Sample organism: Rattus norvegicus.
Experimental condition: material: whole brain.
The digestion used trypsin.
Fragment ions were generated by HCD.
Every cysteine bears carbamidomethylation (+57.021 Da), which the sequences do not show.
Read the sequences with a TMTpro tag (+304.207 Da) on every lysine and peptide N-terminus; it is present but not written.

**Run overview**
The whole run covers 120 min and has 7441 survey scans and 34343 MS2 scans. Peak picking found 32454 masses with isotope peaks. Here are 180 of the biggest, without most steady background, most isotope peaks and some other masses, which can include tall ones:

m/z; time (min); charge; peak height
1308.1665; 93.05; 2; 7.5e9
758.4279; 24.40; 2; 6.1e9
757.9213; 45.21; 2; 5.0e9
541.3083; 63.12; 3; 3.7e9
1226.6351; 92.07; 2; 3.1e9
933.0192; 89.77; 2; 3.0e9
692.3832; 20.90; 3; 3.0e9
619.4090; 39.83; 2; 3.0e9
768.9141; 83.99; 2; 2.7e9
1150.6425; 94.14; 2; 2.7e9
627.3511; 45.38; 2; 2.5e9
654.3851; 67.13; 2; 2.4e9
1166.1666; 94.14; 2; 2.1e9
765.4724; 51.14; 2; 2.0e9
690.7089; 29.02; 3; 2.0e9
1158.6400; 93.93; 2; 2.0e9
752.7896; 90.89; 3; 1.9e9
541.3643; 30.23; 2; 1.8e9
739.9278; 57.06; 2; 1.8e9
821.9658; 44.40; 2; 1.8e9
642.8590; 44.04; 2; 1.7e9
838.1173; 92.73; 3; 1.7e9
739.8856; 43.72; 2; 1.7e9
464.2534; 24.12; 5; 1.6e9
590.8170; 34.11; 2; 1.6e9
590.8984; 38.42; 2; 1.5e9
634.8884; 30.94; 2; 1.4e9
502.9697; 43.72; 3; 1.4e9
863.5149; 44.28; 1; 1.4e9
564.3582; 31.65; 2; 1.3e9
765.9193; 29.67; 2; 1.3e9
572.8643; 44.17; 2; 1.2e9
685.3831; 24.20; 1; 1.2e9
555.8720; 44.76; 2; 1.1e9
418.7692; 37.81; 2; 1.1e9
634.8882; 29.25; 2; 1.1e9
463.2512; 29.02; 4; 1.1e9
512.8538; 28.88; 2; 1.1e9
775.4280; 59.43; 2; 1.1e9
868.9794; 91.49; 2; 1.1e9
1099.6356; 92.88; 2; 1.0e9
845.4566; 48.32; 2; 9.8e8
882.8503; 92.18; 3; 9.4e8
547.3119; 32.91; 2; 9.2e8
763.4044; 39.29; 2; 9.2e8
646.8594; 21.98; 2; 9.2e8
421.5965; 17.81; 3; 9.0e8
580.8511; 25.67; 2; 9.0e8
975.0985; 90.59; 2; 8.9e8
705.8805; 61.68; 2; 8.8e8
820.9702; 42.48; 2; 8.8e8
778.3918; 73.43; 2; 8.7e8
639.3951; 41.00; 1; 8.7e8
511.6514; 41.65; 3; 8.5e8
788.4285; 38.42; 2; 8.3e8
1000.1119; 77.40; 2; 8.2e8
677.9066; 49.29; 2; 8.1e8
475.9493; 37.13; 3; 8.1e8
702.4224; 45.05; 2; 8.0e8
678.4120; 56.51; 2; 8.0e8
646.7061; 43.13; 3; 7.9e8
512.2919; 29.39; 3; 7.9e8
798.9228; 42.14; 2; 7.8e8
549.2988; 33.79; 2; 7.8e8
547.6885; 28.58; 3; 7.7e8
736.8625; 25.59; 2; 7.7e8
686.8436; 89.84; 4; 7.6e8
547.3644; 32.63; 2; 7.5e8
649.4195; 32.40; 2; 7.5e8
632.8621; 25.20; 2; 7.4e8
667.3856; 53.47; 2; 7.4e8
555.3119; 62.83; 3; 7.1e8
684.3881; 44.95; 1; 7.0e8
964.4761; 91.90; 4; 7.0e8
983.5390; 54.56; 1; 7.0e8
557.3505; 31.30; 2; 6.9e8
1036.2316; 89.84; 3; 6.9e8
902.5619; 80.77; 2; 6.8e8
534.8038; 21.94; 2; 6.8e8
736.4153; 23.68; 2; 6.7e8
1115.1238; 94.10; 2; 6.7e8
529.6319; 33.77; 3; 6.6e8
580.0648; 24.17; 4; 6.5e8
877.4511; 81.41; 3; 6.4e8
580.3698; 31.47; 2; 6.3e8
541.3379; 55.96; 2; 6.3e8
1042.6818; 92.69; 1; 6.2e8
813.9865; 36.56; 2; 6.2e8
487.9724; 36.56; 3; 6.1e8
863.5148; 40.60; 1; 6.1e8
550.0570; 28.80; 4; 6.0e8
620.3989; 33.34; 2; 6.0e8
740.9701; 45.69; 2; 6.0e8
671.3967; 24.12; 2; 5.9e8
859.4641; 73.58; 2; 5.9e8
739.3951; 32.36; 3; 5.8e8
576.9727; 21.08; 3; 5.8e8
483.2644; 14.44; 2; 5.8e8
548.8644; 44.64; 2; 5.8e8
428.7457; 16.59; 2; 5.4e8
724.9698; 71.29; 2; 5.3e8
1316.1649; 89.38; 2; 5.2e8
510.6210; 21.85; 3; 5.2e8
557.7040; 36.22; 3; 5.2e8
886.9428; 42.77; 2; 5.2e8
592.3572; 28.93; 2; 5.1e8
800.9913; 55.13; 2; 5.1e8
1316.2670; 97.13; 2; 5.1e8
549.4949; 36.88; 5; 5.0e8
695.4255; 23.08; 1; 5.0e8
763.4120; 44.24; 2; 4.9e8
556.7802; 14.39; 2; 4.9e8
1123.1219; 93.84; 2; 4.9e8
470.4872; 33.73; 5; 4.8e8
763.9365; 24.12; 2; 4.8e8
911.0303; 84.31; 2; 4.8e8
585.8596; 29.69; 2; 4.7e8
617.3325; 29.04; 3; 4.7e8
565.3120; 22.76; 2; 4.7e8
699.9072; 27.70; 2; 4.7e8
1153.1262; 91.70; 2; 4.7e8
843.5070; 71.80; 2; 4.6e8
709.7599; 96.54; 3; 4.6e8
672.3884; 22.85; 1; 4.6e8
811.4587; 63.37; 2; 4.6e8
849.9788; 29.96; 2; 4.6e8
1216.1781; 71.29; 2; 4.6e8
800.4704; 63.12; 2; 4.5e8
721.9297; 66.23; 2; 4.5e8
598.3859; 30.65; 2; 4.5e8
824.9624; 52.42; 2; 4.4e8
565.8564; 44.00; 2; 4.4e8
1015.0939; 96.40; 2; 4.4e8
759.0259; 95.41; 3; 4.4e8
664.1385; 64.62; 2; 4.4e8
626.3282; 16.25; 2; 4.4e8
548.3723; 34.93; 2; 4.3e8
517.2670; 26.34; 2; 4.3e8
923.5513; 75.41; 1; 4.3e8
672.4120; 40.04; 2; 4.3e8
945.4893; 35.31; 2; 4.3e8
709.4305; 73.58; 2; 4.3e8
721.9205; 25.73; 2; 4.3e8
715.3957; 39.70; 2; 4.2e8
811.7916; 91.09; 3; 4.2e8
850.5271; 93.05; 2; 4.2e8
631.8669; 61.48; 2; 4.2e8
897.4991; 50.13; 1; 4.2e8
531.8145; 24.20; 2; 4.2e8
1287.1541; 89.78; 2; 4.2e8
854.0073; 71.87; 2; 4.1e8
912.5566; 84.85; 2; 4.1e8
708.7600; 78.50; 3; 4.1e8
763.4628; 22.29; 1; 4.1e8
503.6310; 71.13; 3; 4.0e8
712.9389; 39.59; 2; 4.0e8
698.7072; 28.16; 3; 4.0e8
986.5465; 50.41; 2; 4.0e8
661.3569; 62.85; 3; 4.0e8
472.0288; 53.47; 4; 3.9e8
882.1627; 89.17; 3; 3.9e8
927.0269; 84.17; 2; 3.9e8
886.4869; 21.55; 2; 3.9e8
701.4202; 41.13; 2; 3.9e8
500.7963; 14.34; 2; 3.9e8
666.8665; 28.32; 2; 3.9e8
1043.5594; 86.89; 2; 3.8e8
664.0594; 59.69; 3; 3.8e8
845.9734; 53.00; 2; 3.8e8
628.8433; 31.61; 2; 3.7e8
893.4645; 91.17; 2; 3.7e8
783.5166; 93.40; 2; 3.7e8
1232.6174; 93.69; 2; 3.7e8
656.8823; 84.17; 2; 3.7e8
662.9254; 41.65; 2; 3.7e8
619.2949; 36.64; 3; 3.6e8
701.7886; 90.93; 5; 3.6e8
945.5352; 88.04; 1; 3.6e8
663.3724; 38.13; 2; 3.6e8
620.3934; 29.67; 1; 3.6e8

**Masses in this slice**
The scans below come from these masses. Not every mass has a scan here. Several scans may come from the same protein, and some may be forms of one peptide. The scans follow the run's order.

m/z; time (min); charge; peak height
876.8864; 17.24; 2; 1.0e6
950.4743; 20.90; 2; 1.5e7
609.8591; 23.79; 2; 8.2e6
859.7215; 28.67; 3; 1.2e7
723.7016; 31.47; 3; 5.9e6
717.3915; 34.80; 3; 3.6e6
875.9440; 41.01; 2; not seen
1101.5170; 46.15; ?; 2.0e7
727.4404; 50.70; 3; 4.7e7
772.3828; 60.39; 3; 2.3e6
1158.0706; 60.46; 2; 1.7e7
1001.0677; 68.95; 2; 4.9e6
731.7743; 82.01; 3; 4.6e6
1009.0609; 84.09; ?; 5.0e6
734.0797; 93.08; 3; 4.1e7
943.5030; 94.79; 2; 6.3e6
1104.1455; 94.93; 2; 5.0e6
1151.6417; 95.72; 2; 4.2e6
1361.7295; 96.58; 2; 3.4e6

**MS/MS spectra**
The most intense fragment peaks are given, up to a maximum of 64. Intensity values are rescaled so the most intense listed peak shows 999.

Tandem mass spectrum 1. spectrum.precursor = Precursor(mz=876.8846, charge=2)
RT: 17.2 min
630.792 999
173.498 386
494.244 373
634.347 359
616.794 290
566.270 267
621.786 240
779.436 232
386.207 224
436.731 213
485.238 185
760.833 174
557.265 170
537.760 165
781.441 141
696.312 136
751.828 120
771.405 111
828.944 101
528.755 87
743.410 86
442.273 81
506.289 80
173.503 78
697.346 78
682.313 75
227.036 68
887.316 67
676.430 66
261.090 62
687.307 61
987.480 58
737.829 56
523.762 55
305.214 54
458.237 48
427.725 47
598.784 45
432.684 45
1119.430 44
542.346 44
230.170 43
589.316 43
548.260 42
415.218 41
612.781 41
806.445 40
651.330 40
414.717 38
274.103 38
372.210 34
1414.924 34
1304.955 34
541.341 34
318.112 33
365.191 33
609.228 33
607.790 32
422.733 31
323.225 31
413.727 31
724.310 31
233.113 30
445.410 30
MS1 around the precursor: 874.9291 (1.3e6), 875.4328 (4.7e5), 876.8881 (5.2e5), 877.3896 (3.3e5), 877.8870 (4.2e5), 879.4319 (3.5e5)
Best candidate: GGSQHTDSGEMEVD - confident
From: Heat shock 70 kDa protein 4L (Hspa4l, F7F2F3)
Annotation:
- 233.113: y2
- 261.090: internal-EM
- 274.103: internal-SGE
- 305.214: cleaved tag
- 318.112: internal-GEM
- 485.238: b7-H2O 2+
- 494.244: b7 2+
- 506.289: b3
- 528.755: b8-H2O 2+
- 537.760: b8 2+
- 557.265: b9-H2O 2+
- 566.270: b9 2+
- 621.786: b10-H2O 2+
- 630.792: b10 2+
- 634.347: b4
- 687.307: b11-H2O 2+
- 696.312: b11 2+
- 743.410: a5
- 751.828: b12-H2O 2+
- 760.833: b12 2+
- 771.405: b5
- 987.480: b7
- 1119.430: y10

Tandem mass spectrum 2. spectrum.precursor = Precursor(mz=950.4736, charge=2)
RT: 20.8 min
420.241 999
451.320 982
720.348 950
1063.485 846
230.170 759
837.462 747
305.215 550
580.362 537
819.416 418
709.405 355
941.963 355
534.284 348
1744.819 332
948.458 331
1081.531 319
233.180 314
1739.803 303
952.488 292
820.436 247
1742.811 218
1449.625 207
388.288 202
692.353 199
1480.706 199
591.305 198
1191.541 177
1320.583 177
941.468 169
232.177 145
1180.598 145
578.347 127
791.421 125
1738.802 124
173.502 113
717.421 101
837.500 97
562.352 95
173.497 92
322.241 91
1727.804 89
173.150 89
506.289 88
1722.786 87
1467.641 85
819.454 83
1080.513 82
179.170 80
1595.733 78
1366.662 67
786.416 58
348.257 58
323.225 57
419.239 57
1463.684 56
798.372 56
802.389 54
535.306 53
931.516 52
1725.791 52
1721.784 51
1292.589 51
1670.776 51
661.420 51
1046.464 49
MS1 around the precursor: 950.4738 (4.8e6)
Best candidate: DNGEVEDQEEK - confident
From: non-specific serine/threonine protein kinase (Srpk2, A0A8I5ZPE5)
Annotation:
- 305.215: cleaved tag
- 420.241: b1
- 451.320: y1
- 506.289: a2
- 534.284: b2
- 562.352: y2-H2O
- 580.362: y2
- 591.305: b3
- 692.353: a4
- 709.405: y3
- 720.348: b4
- 791.421: a5
- 802.389: b5-NH3
- 819.416: b5
- 819.454: y4-H2O
- 820.436: y4-NH3
- 837.462: y4
- 941.468: prec-H2O 2+
- 941.963: prec-NH3 2+
- 948.458: b6
- 952.488: y5
- 1046.464: b7-NH3
- 1063.485: b7
- 1081.531: y6
- 1180.598: y7
- 1191.541: b8
- 1292.589: a9
- 1320.583: b9
- 1366.662: y9
- 1449.625: b10
- 1463.684: y10-NH3
- 1480.706: y10

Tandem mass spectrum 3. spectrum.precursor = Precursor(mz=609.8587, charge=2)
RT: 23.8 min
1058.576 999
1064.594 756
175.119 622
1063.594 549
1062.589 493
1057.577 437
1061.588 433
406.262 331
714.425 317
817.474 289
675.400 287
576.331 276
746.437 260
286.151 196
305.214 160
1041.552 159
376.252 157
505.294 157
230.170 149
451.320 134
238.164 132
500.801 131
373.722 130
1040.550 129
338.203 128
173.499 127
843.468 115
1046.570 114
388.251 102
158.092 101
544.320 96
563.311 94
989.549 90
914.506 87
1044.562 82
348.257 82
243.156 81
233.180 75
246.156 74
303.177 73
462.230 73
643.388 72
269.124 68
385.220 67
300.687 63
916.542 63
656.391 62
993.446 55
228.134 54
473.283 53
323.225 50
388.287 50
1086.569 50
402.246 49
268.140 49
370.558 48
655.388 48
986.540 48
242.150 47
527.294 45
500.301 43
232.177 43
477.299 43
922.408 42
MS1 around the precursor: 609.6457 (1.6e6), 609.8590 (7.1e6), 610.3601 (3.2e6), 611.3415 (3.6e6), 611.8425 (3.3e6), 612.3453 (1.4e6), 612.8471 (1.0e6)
Best candidate: AEAVAAVQR - confident
From: Rab GTPase-binding effector protein 2 (Rabep2, Q62835)
Annotation:
- 158.092: y1-NH3
- 175.119: y1
- 242.150: internal-AVA
- 286.151: y2-NH3
- 303.177: y2
- 305.214: cleaved tag
- 348.257: a1
- 376.252: b1
- 385.220: y3-NH3
- 402.246: y3
- 473.283: y4
- 477.299: a2
- 505.294: b2
- 527.294: y5-NH3
- 544.320: y5
- 576.331: b3
- 643.388: y6
- 675.400: b4
- 714.425: y7
- 746.437: b5
- 817.474: b6
- 843.468: y8
- 916.542: b7

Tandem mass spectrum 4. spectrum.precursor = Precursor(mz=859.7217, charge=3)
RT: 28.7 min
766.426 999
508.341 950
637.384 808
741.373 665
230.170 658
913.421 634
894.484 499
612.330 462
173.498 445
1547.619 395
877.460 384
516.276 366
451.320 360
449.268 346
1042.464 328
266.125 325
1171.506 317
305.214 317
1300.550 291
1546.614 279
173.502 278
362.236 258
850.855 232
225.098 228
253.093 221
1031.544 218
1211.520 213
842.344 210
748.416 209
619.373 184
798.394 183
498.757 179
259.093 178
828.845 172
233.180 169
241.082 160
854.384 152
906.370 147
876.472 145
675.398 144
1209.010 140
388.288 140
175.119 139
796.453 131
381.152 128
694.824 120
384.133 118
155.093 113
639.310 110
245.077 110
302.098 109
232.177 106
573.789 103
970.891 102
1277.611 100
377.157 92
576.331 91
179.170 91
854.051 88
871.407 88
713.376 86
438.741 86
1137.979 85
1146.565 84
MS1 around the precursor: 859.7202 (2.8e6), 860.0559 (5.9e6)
Best candidate: GSYEGDEEEMDHQEEGK - confident
From: Ubiquitin carboxyl-terminal hydrolase 4 (Usp4, B2GUZ1)
Annotation:
- 225.098: internal-DH-CO
- 241.082: internal-EE-H2O
- 245.077: internal-DE
- 253.093: internal-DH
- 259.093: internal-EE
- 266.125: internal-HQ
- 302.098: internal-EGD
- 305.214: cleaved tag
- 362.236: b1
- 381.152: internal-DHQ
- 384.133: internal-MDH
- 438.741: y5-H2O 2+
- 449.268: b2
- 451.320: y1
- 508.341: y2
- 516.276: y6 2+
- 573.789: y7 2+
- 612.330: b3
- 619.373: y3-H2O
- 637.384: y3
- 639.310: y8 2+
- 694.824: y9-H2O 2+
- 713.376: a4
- 741.373: b4
- 748.416: y4-H2O
- 766.426: y4
- 798.394: b5
- 842.344: b12 2+
- 854.051: prec-NH3 3+
- 854.384: prec-NH3 3+ 13C
- 876.472: y5-H2O
- 877.460: y5-NH3
- 894.484: y5
- 906.370: b13 2+
- 913.421: b6
- 970.891: b14 2+
- 1031.544: y6
- 1042.464: b7
- 1146.565: y7
- 1171.506: b8
- 1277.611: y8
- 1300.550: b9
- 1546.614: b11
- 1547.619: b11 13C

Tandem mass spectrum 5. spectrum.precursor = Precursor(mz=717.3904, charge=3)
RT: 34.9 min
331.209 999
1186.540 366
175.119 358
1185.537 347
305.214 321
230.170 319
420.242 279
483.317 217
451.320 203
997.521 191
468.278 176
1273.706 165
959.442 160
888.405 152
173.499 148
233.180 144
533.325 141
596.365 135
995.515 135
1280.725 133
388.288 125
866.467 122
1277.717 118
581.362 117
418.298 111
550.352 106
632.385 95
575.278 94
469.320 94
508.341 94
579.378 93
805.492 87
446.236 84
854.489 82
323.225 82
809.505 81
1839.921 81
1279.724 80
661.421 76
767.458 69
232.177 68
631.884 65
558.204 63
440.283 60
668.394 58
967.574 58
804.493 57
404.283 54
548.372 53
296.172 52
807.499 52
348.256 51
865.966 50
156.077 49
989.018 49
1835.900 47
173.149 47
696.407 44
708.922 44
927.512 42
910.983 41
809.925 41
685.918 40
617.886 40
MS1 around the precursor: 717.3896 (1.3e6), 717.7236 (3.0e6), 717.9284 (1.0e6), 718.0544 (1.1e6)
Best candidate: DLKPEAPSEEDGVR - confident
From: HECT-type E3 ubiquitin transferase (Hecw1, A6K9C4)
Annotation:
- 175.119: y1
- 305.214: cleaved tag
- 331.209: y3
- 420.242: b1
- 446.236: y4
- 483.317: b3 2+
- 533.325: b2
- 558.204: internal-PSEED
- 575.278: y5
- 596.365: b5 2+
- 631.884: b6 2+
- 632.385: b6 2+ 13C
- 865.966: y13 2+
- 888.405: y8
- 959.442: y9
- 1185.537: y11
- 1186.540: y11 13C

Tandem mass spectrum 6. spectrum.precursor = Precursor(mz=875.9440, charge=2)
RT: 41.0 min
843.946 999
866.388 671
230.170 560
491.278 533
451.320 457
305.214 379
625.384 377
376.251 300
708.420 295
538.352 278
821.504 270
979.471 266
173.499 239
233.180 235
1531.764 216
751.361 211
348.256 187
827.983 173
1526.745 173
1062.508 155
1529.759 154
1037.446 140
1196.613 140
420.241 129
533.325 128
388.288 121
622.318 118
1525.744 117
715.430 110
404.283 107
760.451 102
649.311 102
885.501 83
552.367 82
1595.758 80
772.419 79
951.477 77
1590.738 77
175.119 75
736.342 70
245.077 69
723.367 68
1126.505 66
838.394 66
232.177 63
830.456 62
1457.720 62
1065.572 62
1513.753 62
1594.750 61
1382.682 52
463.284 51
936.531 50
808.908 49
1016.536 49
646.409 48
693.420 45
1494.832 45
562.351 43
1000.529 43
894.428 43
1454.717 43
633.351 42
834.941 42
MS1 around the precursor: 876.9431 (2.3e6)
Best candidate: ADMEDLM(ox)SSK - confident
From: Myosin-10 (Myh10, Q9JLT0)
Annotation:
- 305.214: cleaved tag
- 348.256: a1
- 376.251: b1
- 451.320: y1
- 463.284: a2
- 491.278: b2
- 538.352: y2
- 622.318: b3
- 625.384: y3
- 708.420: y4-CH4SO
- 723.367: a4
- 751.361: b4
- 772.419: y4
- 821.504: y5-CH4SO
- 838.394: a5
- 843.946: prec-CH4SO 2+
- 866.388: b5
- 885.501: y5
- 936.531: y6-CH4SO
- 951.477: a6
- 979.471: b6
- 1000.529: y6
- 1062.508: b7-CH4SO
- 1065.572: y7-CH4SO
- 1126.505: b7
- 1196.613: y8-CH4SO

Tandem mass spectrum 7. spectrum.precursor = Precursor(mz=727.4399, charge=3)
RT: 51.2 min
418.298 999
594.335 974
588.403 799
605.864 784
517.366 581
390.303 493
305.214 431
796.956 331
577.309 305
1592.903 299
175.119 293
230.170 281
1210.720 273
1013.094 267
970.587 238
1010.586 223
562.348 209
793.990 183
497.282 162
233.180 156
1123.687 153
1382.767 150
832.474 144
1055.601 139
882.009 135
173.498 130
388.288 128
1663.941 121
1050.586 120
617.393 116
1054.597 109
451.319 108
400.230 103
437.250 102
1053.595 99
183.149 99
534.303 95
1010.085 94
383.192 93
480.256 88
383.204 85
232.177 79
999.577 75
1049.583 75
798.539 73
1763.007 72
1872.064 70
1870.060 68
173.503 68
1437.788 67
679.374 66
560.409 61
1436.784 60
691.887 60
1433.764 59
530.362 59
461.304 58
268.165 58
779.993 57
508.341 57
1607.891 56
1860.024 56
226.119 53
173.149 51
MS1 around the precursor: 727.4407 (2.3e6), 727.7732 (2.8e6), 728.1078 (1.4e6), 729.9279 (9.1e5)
Best candidate: IVAPIGDSPKPPPQR - confident
From: 6-phosphogluconolactonase (Pgls, P85971)
Annotation:
- 175.119: y1
- 226.119: internal-PQ
- 268.165: internal-VAP
- 305.214: cleaved tag
- 383.192: internal-PIGD
- 383.204: y3-NH3
- 390.303: a1
- 400.230: y3
- 418.298: b1
- 480.256: y4-NH3
- 497.282: y4
- 517.366: b2
- 530.362: internal-PK
- 560.409: a3
- 562.348: y7 2+
- 577.309: y5-NH3
- 588.403: b3
- 594.335: y5
- 605.864: y8 2+
- 617.393: internal-SPK
- 691.887: y10 2+
- 793.990: b10 2+
- 796.956: y12 2+
- 798.539: b5
- 832.474: y13 2+
- 882.009: y14 2+
- 970.587: b7
- 1123.687: y7
- 1210.720: y8
- 1382.767: y10
- 1592.903: y12
- 1663.941: y13
- 1763.007: y14

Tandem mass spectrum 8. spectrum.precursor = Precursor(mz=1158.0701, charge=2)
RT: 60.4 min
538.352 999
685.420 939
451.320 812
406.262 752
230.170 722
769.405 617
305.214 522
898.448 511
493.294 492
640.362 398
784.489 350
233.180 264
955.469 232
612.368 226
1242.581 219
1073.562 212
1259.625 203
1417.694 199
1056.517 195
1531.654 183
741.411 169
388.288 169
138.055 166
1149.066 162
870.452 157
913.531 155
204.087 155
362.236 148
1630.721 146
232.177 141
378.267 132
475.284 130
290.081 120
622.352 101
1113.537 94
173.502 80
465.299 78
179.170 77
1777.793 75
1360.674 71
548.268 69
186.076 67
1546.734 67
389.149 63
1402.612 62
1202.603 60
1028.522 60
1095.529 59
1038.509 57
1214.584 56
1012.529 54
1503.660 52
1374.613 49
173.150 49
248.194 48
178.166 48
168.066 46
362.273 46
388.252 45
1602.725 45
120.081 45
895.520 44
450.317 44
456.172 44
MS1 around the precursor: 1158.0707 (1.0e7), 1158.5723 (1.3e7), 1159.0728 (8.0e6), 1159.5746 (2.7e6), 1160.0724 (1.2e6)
Best candidate: TSFEEGTGECEVFSK - confident
From: Heat shock 70 kDa protein 4L (Hspa4l, F7F2F3)
Annotation:
- 120.081: imm. F
- 290.081: internal-EC
- 305.214: cleaved tag
- 378.267: a1
- 389.149: internal-CEV
- 406.262: b1
- 451.320: y1
- 465.299: a2
- 475.284: b2-H2O
- 493.294: b2
- 538.352: y2
- 612.368: a3
- 622.352: b3-H2O
- 640.362: b3
- 685.420: y3
- 741.411: a4
- 769.405: b4
- 784.489: y4
- 870.452: a5
- 895.520: y5-H2O
- 898.448: b5
- 913.531: y5
- 955.469: b6
- 1028.522: a7
- 1038.509: b7-H2O
- 1056.517: b7
- 1073.562: y6
- 1095.529: b8-H2O
- 1113.537: b8
- 1149.066: prec-H2O 2+
- 1202.603: y7
- 1214.584: a9
- 1242.581: b9
- 1259.625: y8
- 1360.674: y9
- 1374.613: a10
- 1402.612: b10
- 1417.694: y10
- 1503.660: a11
- 1531.654: b11
- 1546.734: y11
- 1602.725: a12
- 1630.721: b12
- 1777.793: b13

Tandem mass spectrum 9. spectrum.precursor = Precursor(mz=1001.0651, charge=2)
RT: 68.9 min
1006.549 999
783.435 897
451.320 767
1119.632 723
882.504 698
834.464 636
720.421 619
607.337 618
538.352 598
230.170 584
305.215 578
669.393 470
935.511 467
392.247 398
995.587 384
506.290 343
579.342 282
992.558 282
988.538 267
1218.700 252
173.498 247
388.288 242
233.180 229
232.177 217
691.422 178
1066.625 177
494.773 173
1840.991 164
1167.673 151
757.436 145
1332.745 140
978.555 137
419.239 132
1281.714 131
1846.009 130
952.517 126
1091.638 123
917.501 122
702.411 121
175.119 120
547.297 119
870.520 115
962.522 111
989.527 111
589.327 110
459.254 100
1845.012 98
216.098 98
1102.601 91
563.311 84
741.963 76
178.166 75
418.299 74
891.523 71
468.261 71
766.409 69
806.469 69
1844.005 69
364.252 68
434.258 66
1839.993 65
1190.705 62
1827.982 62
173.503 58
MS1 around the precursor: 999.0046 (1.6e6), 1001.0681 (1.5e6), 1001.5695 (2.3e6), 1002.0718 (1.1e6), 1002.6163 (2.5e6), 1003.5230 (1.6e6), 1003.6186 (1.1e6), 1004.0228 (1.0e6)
Best candidate: SNTLNTAIVNMSK - confident
From: Catenin alpha 3 (Ctnna3, A0A0G2JX81)
Annotation:
- 216.098: internal-NT
- 305.215: cleaved tag
- 364.252: a1
- 392.247: b1
- 451.320: y1
- 506.290: b2
- 538.352: y2
- 579.342: a3
- 589.327: b3-H2O
- 607.337: b3
- 669.393: y3
- 702.411: b4-H2O
- 720.421: b4
- 766.409: y4-NH3
- 783.435: y4
- 806.469: a5
- 834.464: b5
- 882.504: y5
- 917.501: b6-H2O
- 935.511: b6
- 978.555: y6-NH3
- 988.538: b7-H2O
- 989.527: b7-NH3
- 992.558: prec-NH3 2+
- 995.587: y6
- 1006.549: b7
- 1066.625: y7
- 1091.638: a8
- 1102.601: b8-NH3
- 1119.632: b8
- 1167.673: y8
- 1190.705: a9
- 1218.700: b9
- 1281.714: y9
- 1332.745: b10

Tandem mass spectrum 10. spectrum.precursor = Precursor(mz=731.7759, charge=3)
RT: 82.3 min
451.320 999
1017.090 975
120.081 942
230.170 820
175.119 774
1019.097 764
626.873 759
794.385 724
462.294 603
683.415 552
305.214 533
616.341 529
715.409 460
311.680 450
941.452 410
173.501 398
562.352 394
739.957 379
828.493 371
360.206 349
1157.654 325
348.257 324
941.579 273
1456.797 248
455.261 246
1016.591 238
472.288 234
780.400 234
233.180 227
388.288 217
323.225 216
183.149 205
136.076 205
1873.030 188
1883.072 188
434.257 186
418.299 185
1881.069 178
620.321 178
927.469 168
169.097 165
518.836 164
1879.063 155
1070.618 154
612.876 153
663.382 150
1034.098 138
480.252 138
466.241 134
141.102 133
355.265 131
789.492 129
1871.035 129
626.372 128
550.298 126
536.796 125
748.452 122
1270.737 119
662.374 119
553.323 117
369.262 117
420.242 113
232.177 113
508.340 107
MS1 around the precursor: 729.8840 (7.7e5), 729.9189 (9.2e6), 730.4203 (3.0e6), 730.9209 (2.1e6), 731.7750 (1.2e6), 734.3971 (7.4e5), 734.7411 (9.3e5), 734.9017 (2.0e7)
Best candidate: KGEISELLVGSPSIR - confident
From: BSD domain containing 1 (Bsdc1, A0A8I6AS17)
Annotation:
- 175.119: y1
- 305.214: cleaved tag
- 369.262: b1 2+
- 455.261: y4-NH3
- 462.294: b3 2+
- 472.288: y4
- 518.836: b4 2+
- 562.352: b5 2+
- 616.341: y6
- 626.873: b6 2+
- 683.415: b7 2+
- 715.409: y7
- 739.957: b8 2+
- 789.492: b9 2+
- 828.493: y8
- 941.579: y9
- 1070.618: y10
- 1157.654: y11
- 1270.737: y12
- 1456.797: y14

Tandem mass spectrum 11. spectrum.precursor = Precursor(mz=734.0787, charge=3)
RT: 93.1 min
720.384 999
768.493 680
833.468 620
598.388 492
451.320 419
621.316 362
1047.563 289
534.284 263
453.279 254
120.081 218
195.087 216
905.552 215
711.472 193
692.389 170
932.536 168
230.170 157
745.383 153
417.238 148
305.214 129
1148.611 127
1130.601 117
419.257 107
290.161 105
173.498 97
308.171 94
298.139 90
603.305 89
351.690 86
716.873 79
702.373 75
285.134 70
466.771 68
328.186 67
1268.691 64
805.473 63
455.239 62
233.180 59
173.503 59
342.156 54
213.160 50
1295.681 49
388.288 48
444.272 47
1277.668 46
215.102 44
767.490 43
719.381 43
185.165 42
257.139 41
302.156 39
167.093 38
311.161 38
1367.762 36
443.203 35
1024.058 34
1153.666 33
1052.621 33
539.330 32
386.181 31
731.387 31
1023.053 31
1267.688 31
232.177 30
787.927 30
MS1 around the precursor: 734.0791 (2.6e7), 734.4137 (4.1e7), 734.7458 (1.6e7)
Best candidate: NDSVIVDTFHGLFK - confident
From: Ubiquitin carboxyl-terminal hydrolase 4 (Usp4, B2GUZ1) (or a close relative)
Annotation:
- 120.081: imm. F
- 167.093: internal-HG-CO
- 185.165: internal-VI-CO
- 195.087: internal-HG
- 213.160: internal-VI
- 215.102: internal-VD
- 257.139: internal-FH-CO
- 285.134: internal-FH
- 305.214: cleaved tag
- 308.171: internal-HGL
- 328.186: internal-IVD
- 342.156: internal-FHG
- 386.181: internal-TFH
- 419.257: b1
- 443.203: internal-TFHG
- 451.320: y1
- 453.279: y5 2+
- 455.239: internal-FHGL
- 534.284: b2
- 598.388: y2
- 603.305: b3-H2O
- 621.316: b3
- 692.389: a4
- 702.373: b4-H2O
- 711.472: y3
- 716.873: b10 2+
- 720.384: b4
- 745.383: b11 2+
- 768.493: y4
- 805.473: a5
- 833.468: b5
- 905.552: y5
- 932.536: b6
- 1047.563: b7
- 1052.621: y6
- 1130.601: b8-H2O
- 1148.611: b8
- 1153.666: y7
- 1267.688: a9
- 1268.691: y8
- 1277.668: b9-H2O
- 1295.681: b9
- 1367.762: y9

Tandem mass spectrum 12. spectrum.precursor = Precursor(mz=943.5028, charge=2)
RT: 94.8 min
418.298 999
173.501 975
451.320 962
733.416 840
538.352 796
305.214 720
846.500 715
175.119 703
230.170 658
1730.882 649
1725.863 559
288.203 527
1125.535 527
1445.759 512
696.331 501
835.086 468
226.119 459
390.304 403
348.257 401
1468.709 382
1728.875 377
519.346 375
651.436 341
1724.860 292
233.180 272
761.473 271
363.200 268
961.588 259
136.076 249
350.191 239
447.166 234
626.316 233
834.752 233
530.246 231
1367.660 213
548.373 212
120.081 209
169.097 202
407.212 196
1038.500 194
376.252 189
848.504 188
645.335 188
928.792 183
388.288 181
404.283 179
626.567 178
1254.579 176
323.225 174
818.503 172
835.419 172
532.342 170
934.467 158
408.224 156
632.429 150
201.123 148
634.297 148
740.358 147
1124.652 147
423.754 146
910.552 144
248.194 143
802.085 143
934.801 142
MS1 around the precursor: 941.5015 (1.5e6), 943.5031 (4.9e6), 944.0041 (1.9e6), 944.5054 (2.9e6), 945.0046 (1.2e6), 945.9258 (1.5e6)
Best candidate: LTLESLYQAVCER - confident
From: Ubiquitin carboxyl-terminal hydrolase 4 (Usp4, B2GUZ1)
Annotation:
- 136.076: imm. Y
- 175.119: y1
- 305.214: cleaved tag
- 390.304: a1
- 418.298: b1
- 447.166: y3-NH3
- 519.346: b2
- 632.429: b3
- 634.297: y5
- 761.473: b4
- 848.504: b5
- 961.588: b6
- 1038.500: y8
- 1124.652: b7
- 1125.535: y9
- 1254.579: y10
- 1367.660: y11
- 1468.709: y12
Probably mixed in: VGASNLPAGISLPASANLLLSTDSTR, 3+, precursor 943.86. Ions: y3 363.200, b3 532.342, b5 733.416, b6 846.500, y14 1445.759

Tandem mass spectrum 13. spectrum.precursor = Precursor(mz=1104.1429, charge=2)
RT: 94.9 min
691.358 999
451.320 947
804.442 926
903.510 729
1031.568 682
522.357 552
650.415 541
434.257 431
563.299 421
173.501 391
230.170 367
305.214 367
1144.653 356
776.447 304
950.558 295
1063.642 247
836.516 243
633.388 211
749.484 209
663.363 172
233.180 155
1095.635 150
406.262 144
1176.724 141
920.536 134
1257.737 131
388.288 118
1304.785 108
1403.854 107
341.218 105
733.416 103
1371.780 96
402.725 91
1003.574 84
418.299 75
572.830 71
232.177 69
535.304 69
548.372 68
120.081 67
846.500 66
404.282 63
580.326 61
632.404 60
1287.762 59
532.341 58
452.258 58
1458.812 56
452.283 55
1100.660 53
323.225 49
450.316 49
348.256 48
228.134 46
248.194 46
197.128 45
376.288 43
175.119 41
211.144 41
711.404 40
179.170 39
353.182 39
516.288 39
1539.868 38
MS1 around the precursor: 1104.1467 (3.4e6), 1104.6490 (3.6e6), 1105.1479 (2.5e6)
Best candidate: EEQIVQLLNSVQAK - confident
From: ATP-dependent DNA/RNA helicase DHX36 (Dhx36, D4A2Z8)
Annotation:
- 228.134: internal-VQ
- 305.214: cleaved tag
- 341.218: internal-QIV
- 406.262: a1
- 434.257: b1
- 451.320: y1
- 522.357: y2
- 535.304: a2
- 563.299: b2
- 632.404: y3-H2O
- 633.388: y3-NH3
- 650.415: y3
- 663.363: a3
- 691.358: b3
- 749.484: y4
- 776.447: a4
- 804.442: b4
- 836.516: y5
- 903.510: b5
- 950.558: y6
- 1003.574: a6
- 1031.568: b6
- 1063.642: y7
- 1095.635: prec-NH3 2+
- 1144.653: b7
- 1176.724: y8
- 1257.737: b8
- 1287.762: y9-NH3
- 1304.785: y9
- 1371.780: b9
- 1403.854: y10
- 1458.812: b10
- 1539.868: b11-H2O

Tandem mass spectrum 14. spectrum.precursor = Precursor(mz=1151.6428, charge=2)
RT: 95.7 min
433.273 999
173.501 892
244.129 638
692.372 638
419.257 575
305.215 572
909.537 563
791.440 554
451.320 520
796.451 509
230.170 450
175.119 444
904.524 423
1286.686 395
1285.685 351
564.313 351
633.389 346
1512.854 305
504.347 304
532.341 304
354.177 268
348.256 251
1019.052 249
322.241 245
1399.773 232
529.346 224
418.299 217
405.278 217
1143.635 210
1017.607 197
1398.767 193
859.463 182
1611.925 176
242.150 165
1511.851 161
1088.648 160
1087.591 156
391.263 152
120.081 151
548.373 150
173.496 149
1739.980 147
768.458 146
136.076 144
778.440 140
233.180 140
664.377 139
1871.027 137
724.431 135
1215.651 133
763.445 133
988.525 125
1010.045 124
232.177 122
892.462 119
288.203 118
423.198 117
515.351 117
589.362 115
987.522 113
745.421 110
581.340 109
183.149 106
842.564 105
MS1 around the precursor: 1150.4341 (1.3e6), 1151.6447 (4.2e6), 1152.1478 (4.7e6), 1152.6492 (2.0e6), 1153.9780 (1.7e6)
Best candidate: QMQVLLAQVQNSEQLLR - confident
From: Rab GTPase-binding effector protein 2 (Rabep2, Q62835)
Annotation:
- 175.119: y1
- 288.203: y2
- 305.215: cleaved tag
- 405.278: a1
- 433.273: b1
- 529.346: y4
- 564.313: b2
- 664.377: a3
- 692.372: b3
- 745.421: y6
- 763.445: a4
- 791.440: b4
- 859.463: y7
- 904.524: b5
- 987.522: y8
- 988.525: y8 13C
- 1017.607: b6
- 1088.648: b7
- 1285.685: y11
- 1286.686: y11 13C
- 1398.767: y12
- 1399.773: y12 13C
- 1511.851: y13

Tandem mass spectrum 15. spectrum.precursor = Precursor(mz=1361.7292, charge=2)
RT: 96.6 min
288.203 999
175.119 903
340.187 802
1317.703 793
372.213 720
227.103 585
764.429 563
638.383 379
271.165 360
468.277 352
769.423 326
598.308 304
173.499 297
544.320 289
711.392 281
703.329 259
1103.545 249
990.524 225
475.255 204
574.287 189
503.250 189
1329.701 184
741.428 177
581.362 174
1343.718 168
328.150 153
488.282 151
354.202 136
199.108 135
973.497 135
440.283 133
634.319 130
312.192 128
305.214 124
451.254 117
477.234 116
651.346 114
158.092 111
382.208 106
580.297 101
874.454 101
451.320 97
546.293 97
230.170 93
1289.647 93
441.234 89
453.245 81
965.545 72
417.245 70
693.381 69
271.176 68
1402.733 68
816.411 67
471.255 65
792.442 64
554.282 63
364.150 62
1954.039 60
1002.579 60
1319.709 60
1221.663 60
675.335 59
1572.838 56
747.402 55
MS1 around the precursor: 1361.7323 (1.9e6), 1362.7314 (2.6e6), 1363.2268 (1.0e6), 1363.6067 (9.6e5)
Best candidate: YLGMPVANAVISVPAEFDLQQR - confident
From: Heat shock 70 kDa protein 13 (Hspa13, O35162)
Annotation:
- 158.092: y1-NH3
- 175.119: y1
- 305.214: cleaved tag
- 382.208: internal-PVAN
- 440.283: a1
- 453.245: internal-PVANA
- 468.277: b1
- 544.320: y4
- 581.362: b2
- 638.383: b3
- 741.428: a4
- 769.423: b4
- 965.545: b6
- 1103.545: y9
- 1221.663: b9
- 1289.647: y11
- 1402.733: y12
- 1572.838: y14
- 1954.039: y18

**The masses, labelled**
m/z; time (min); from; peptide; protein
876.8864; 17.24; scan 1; GGSQHTDSGEMEVD; Hspa4l
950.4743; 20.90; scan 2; DNGEVEDQEEK; Srpk2
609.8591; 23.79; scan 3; AEAVAAVQR; Rabep2
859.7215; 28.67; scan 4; GSYEGDEEEMDHQEEGK; Usp4
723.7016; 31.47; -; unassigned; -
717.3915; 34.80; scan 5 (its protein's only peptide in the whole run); DLKPEAPSEEDGVR; Hecw1 (rests on one peptide)
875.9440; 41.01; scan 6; ADMEDLM(ox)SSK; Myh10
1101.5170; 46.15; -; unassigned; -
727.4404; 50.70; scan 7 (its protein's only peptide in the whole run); IVAPIGDSPKPPPQR; Pgls (rests on one peptide)
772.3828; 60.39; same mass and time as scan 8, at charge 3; TSFEEGTGECEVFSK; Hspa4l
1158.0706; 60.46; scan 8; TSFEEGTGECEVFSK; Hspa4l
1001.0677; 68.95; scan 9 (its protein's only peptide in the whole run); SNTLNTAIVNMSK; Ctnna3 (rests on one peptide)
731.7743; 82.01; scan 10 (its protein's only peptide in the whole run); KGEISELLVGSPSIR; Bsdc1 (rests on one peptide)
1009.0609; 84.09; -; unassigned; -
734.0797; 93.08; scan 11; NDSVIVDTFHGLFK; Usp4 (or a close relative)
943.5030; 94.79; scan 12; LTLESLYQAVCER; Usp4
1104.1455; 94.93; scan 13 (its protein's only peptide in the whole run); EEQIVQLLNSVQAK; Dhx36 (rests on one peptide)
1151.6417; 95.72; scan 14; QMQVLLAQVQNSEQLLR; Rabep2
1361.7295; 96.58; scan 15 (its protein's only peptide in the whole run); YLGMPVANAVISVPAEFDLQQR; Hspa13 (rests on one peptide)

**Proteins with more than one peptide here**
- Scans 1 and 8: 2 peptides of Heat shock 70 kDa protein 4L (Hspa4l, F7F2F3). These scans cover residues 587-601 and 1004-1017 of its 1017 residues.
- Scans 3 and 14: 2 peptides of Rab GTPase-binding effector protein 2 (Rabep2, Q62835). These scans cover residues 56-64 and 315-331 of its 554 residues.
- Scans 4, 11 and 12: 3 peptides of Ubiquitin carboxyl-terminal hydrolase 4 (Usp4, B2GUZ1). These scans cover residues 443-456, 614-626 and 654-670 of its 961 residues. 1 of the peptides could also come from a close relative.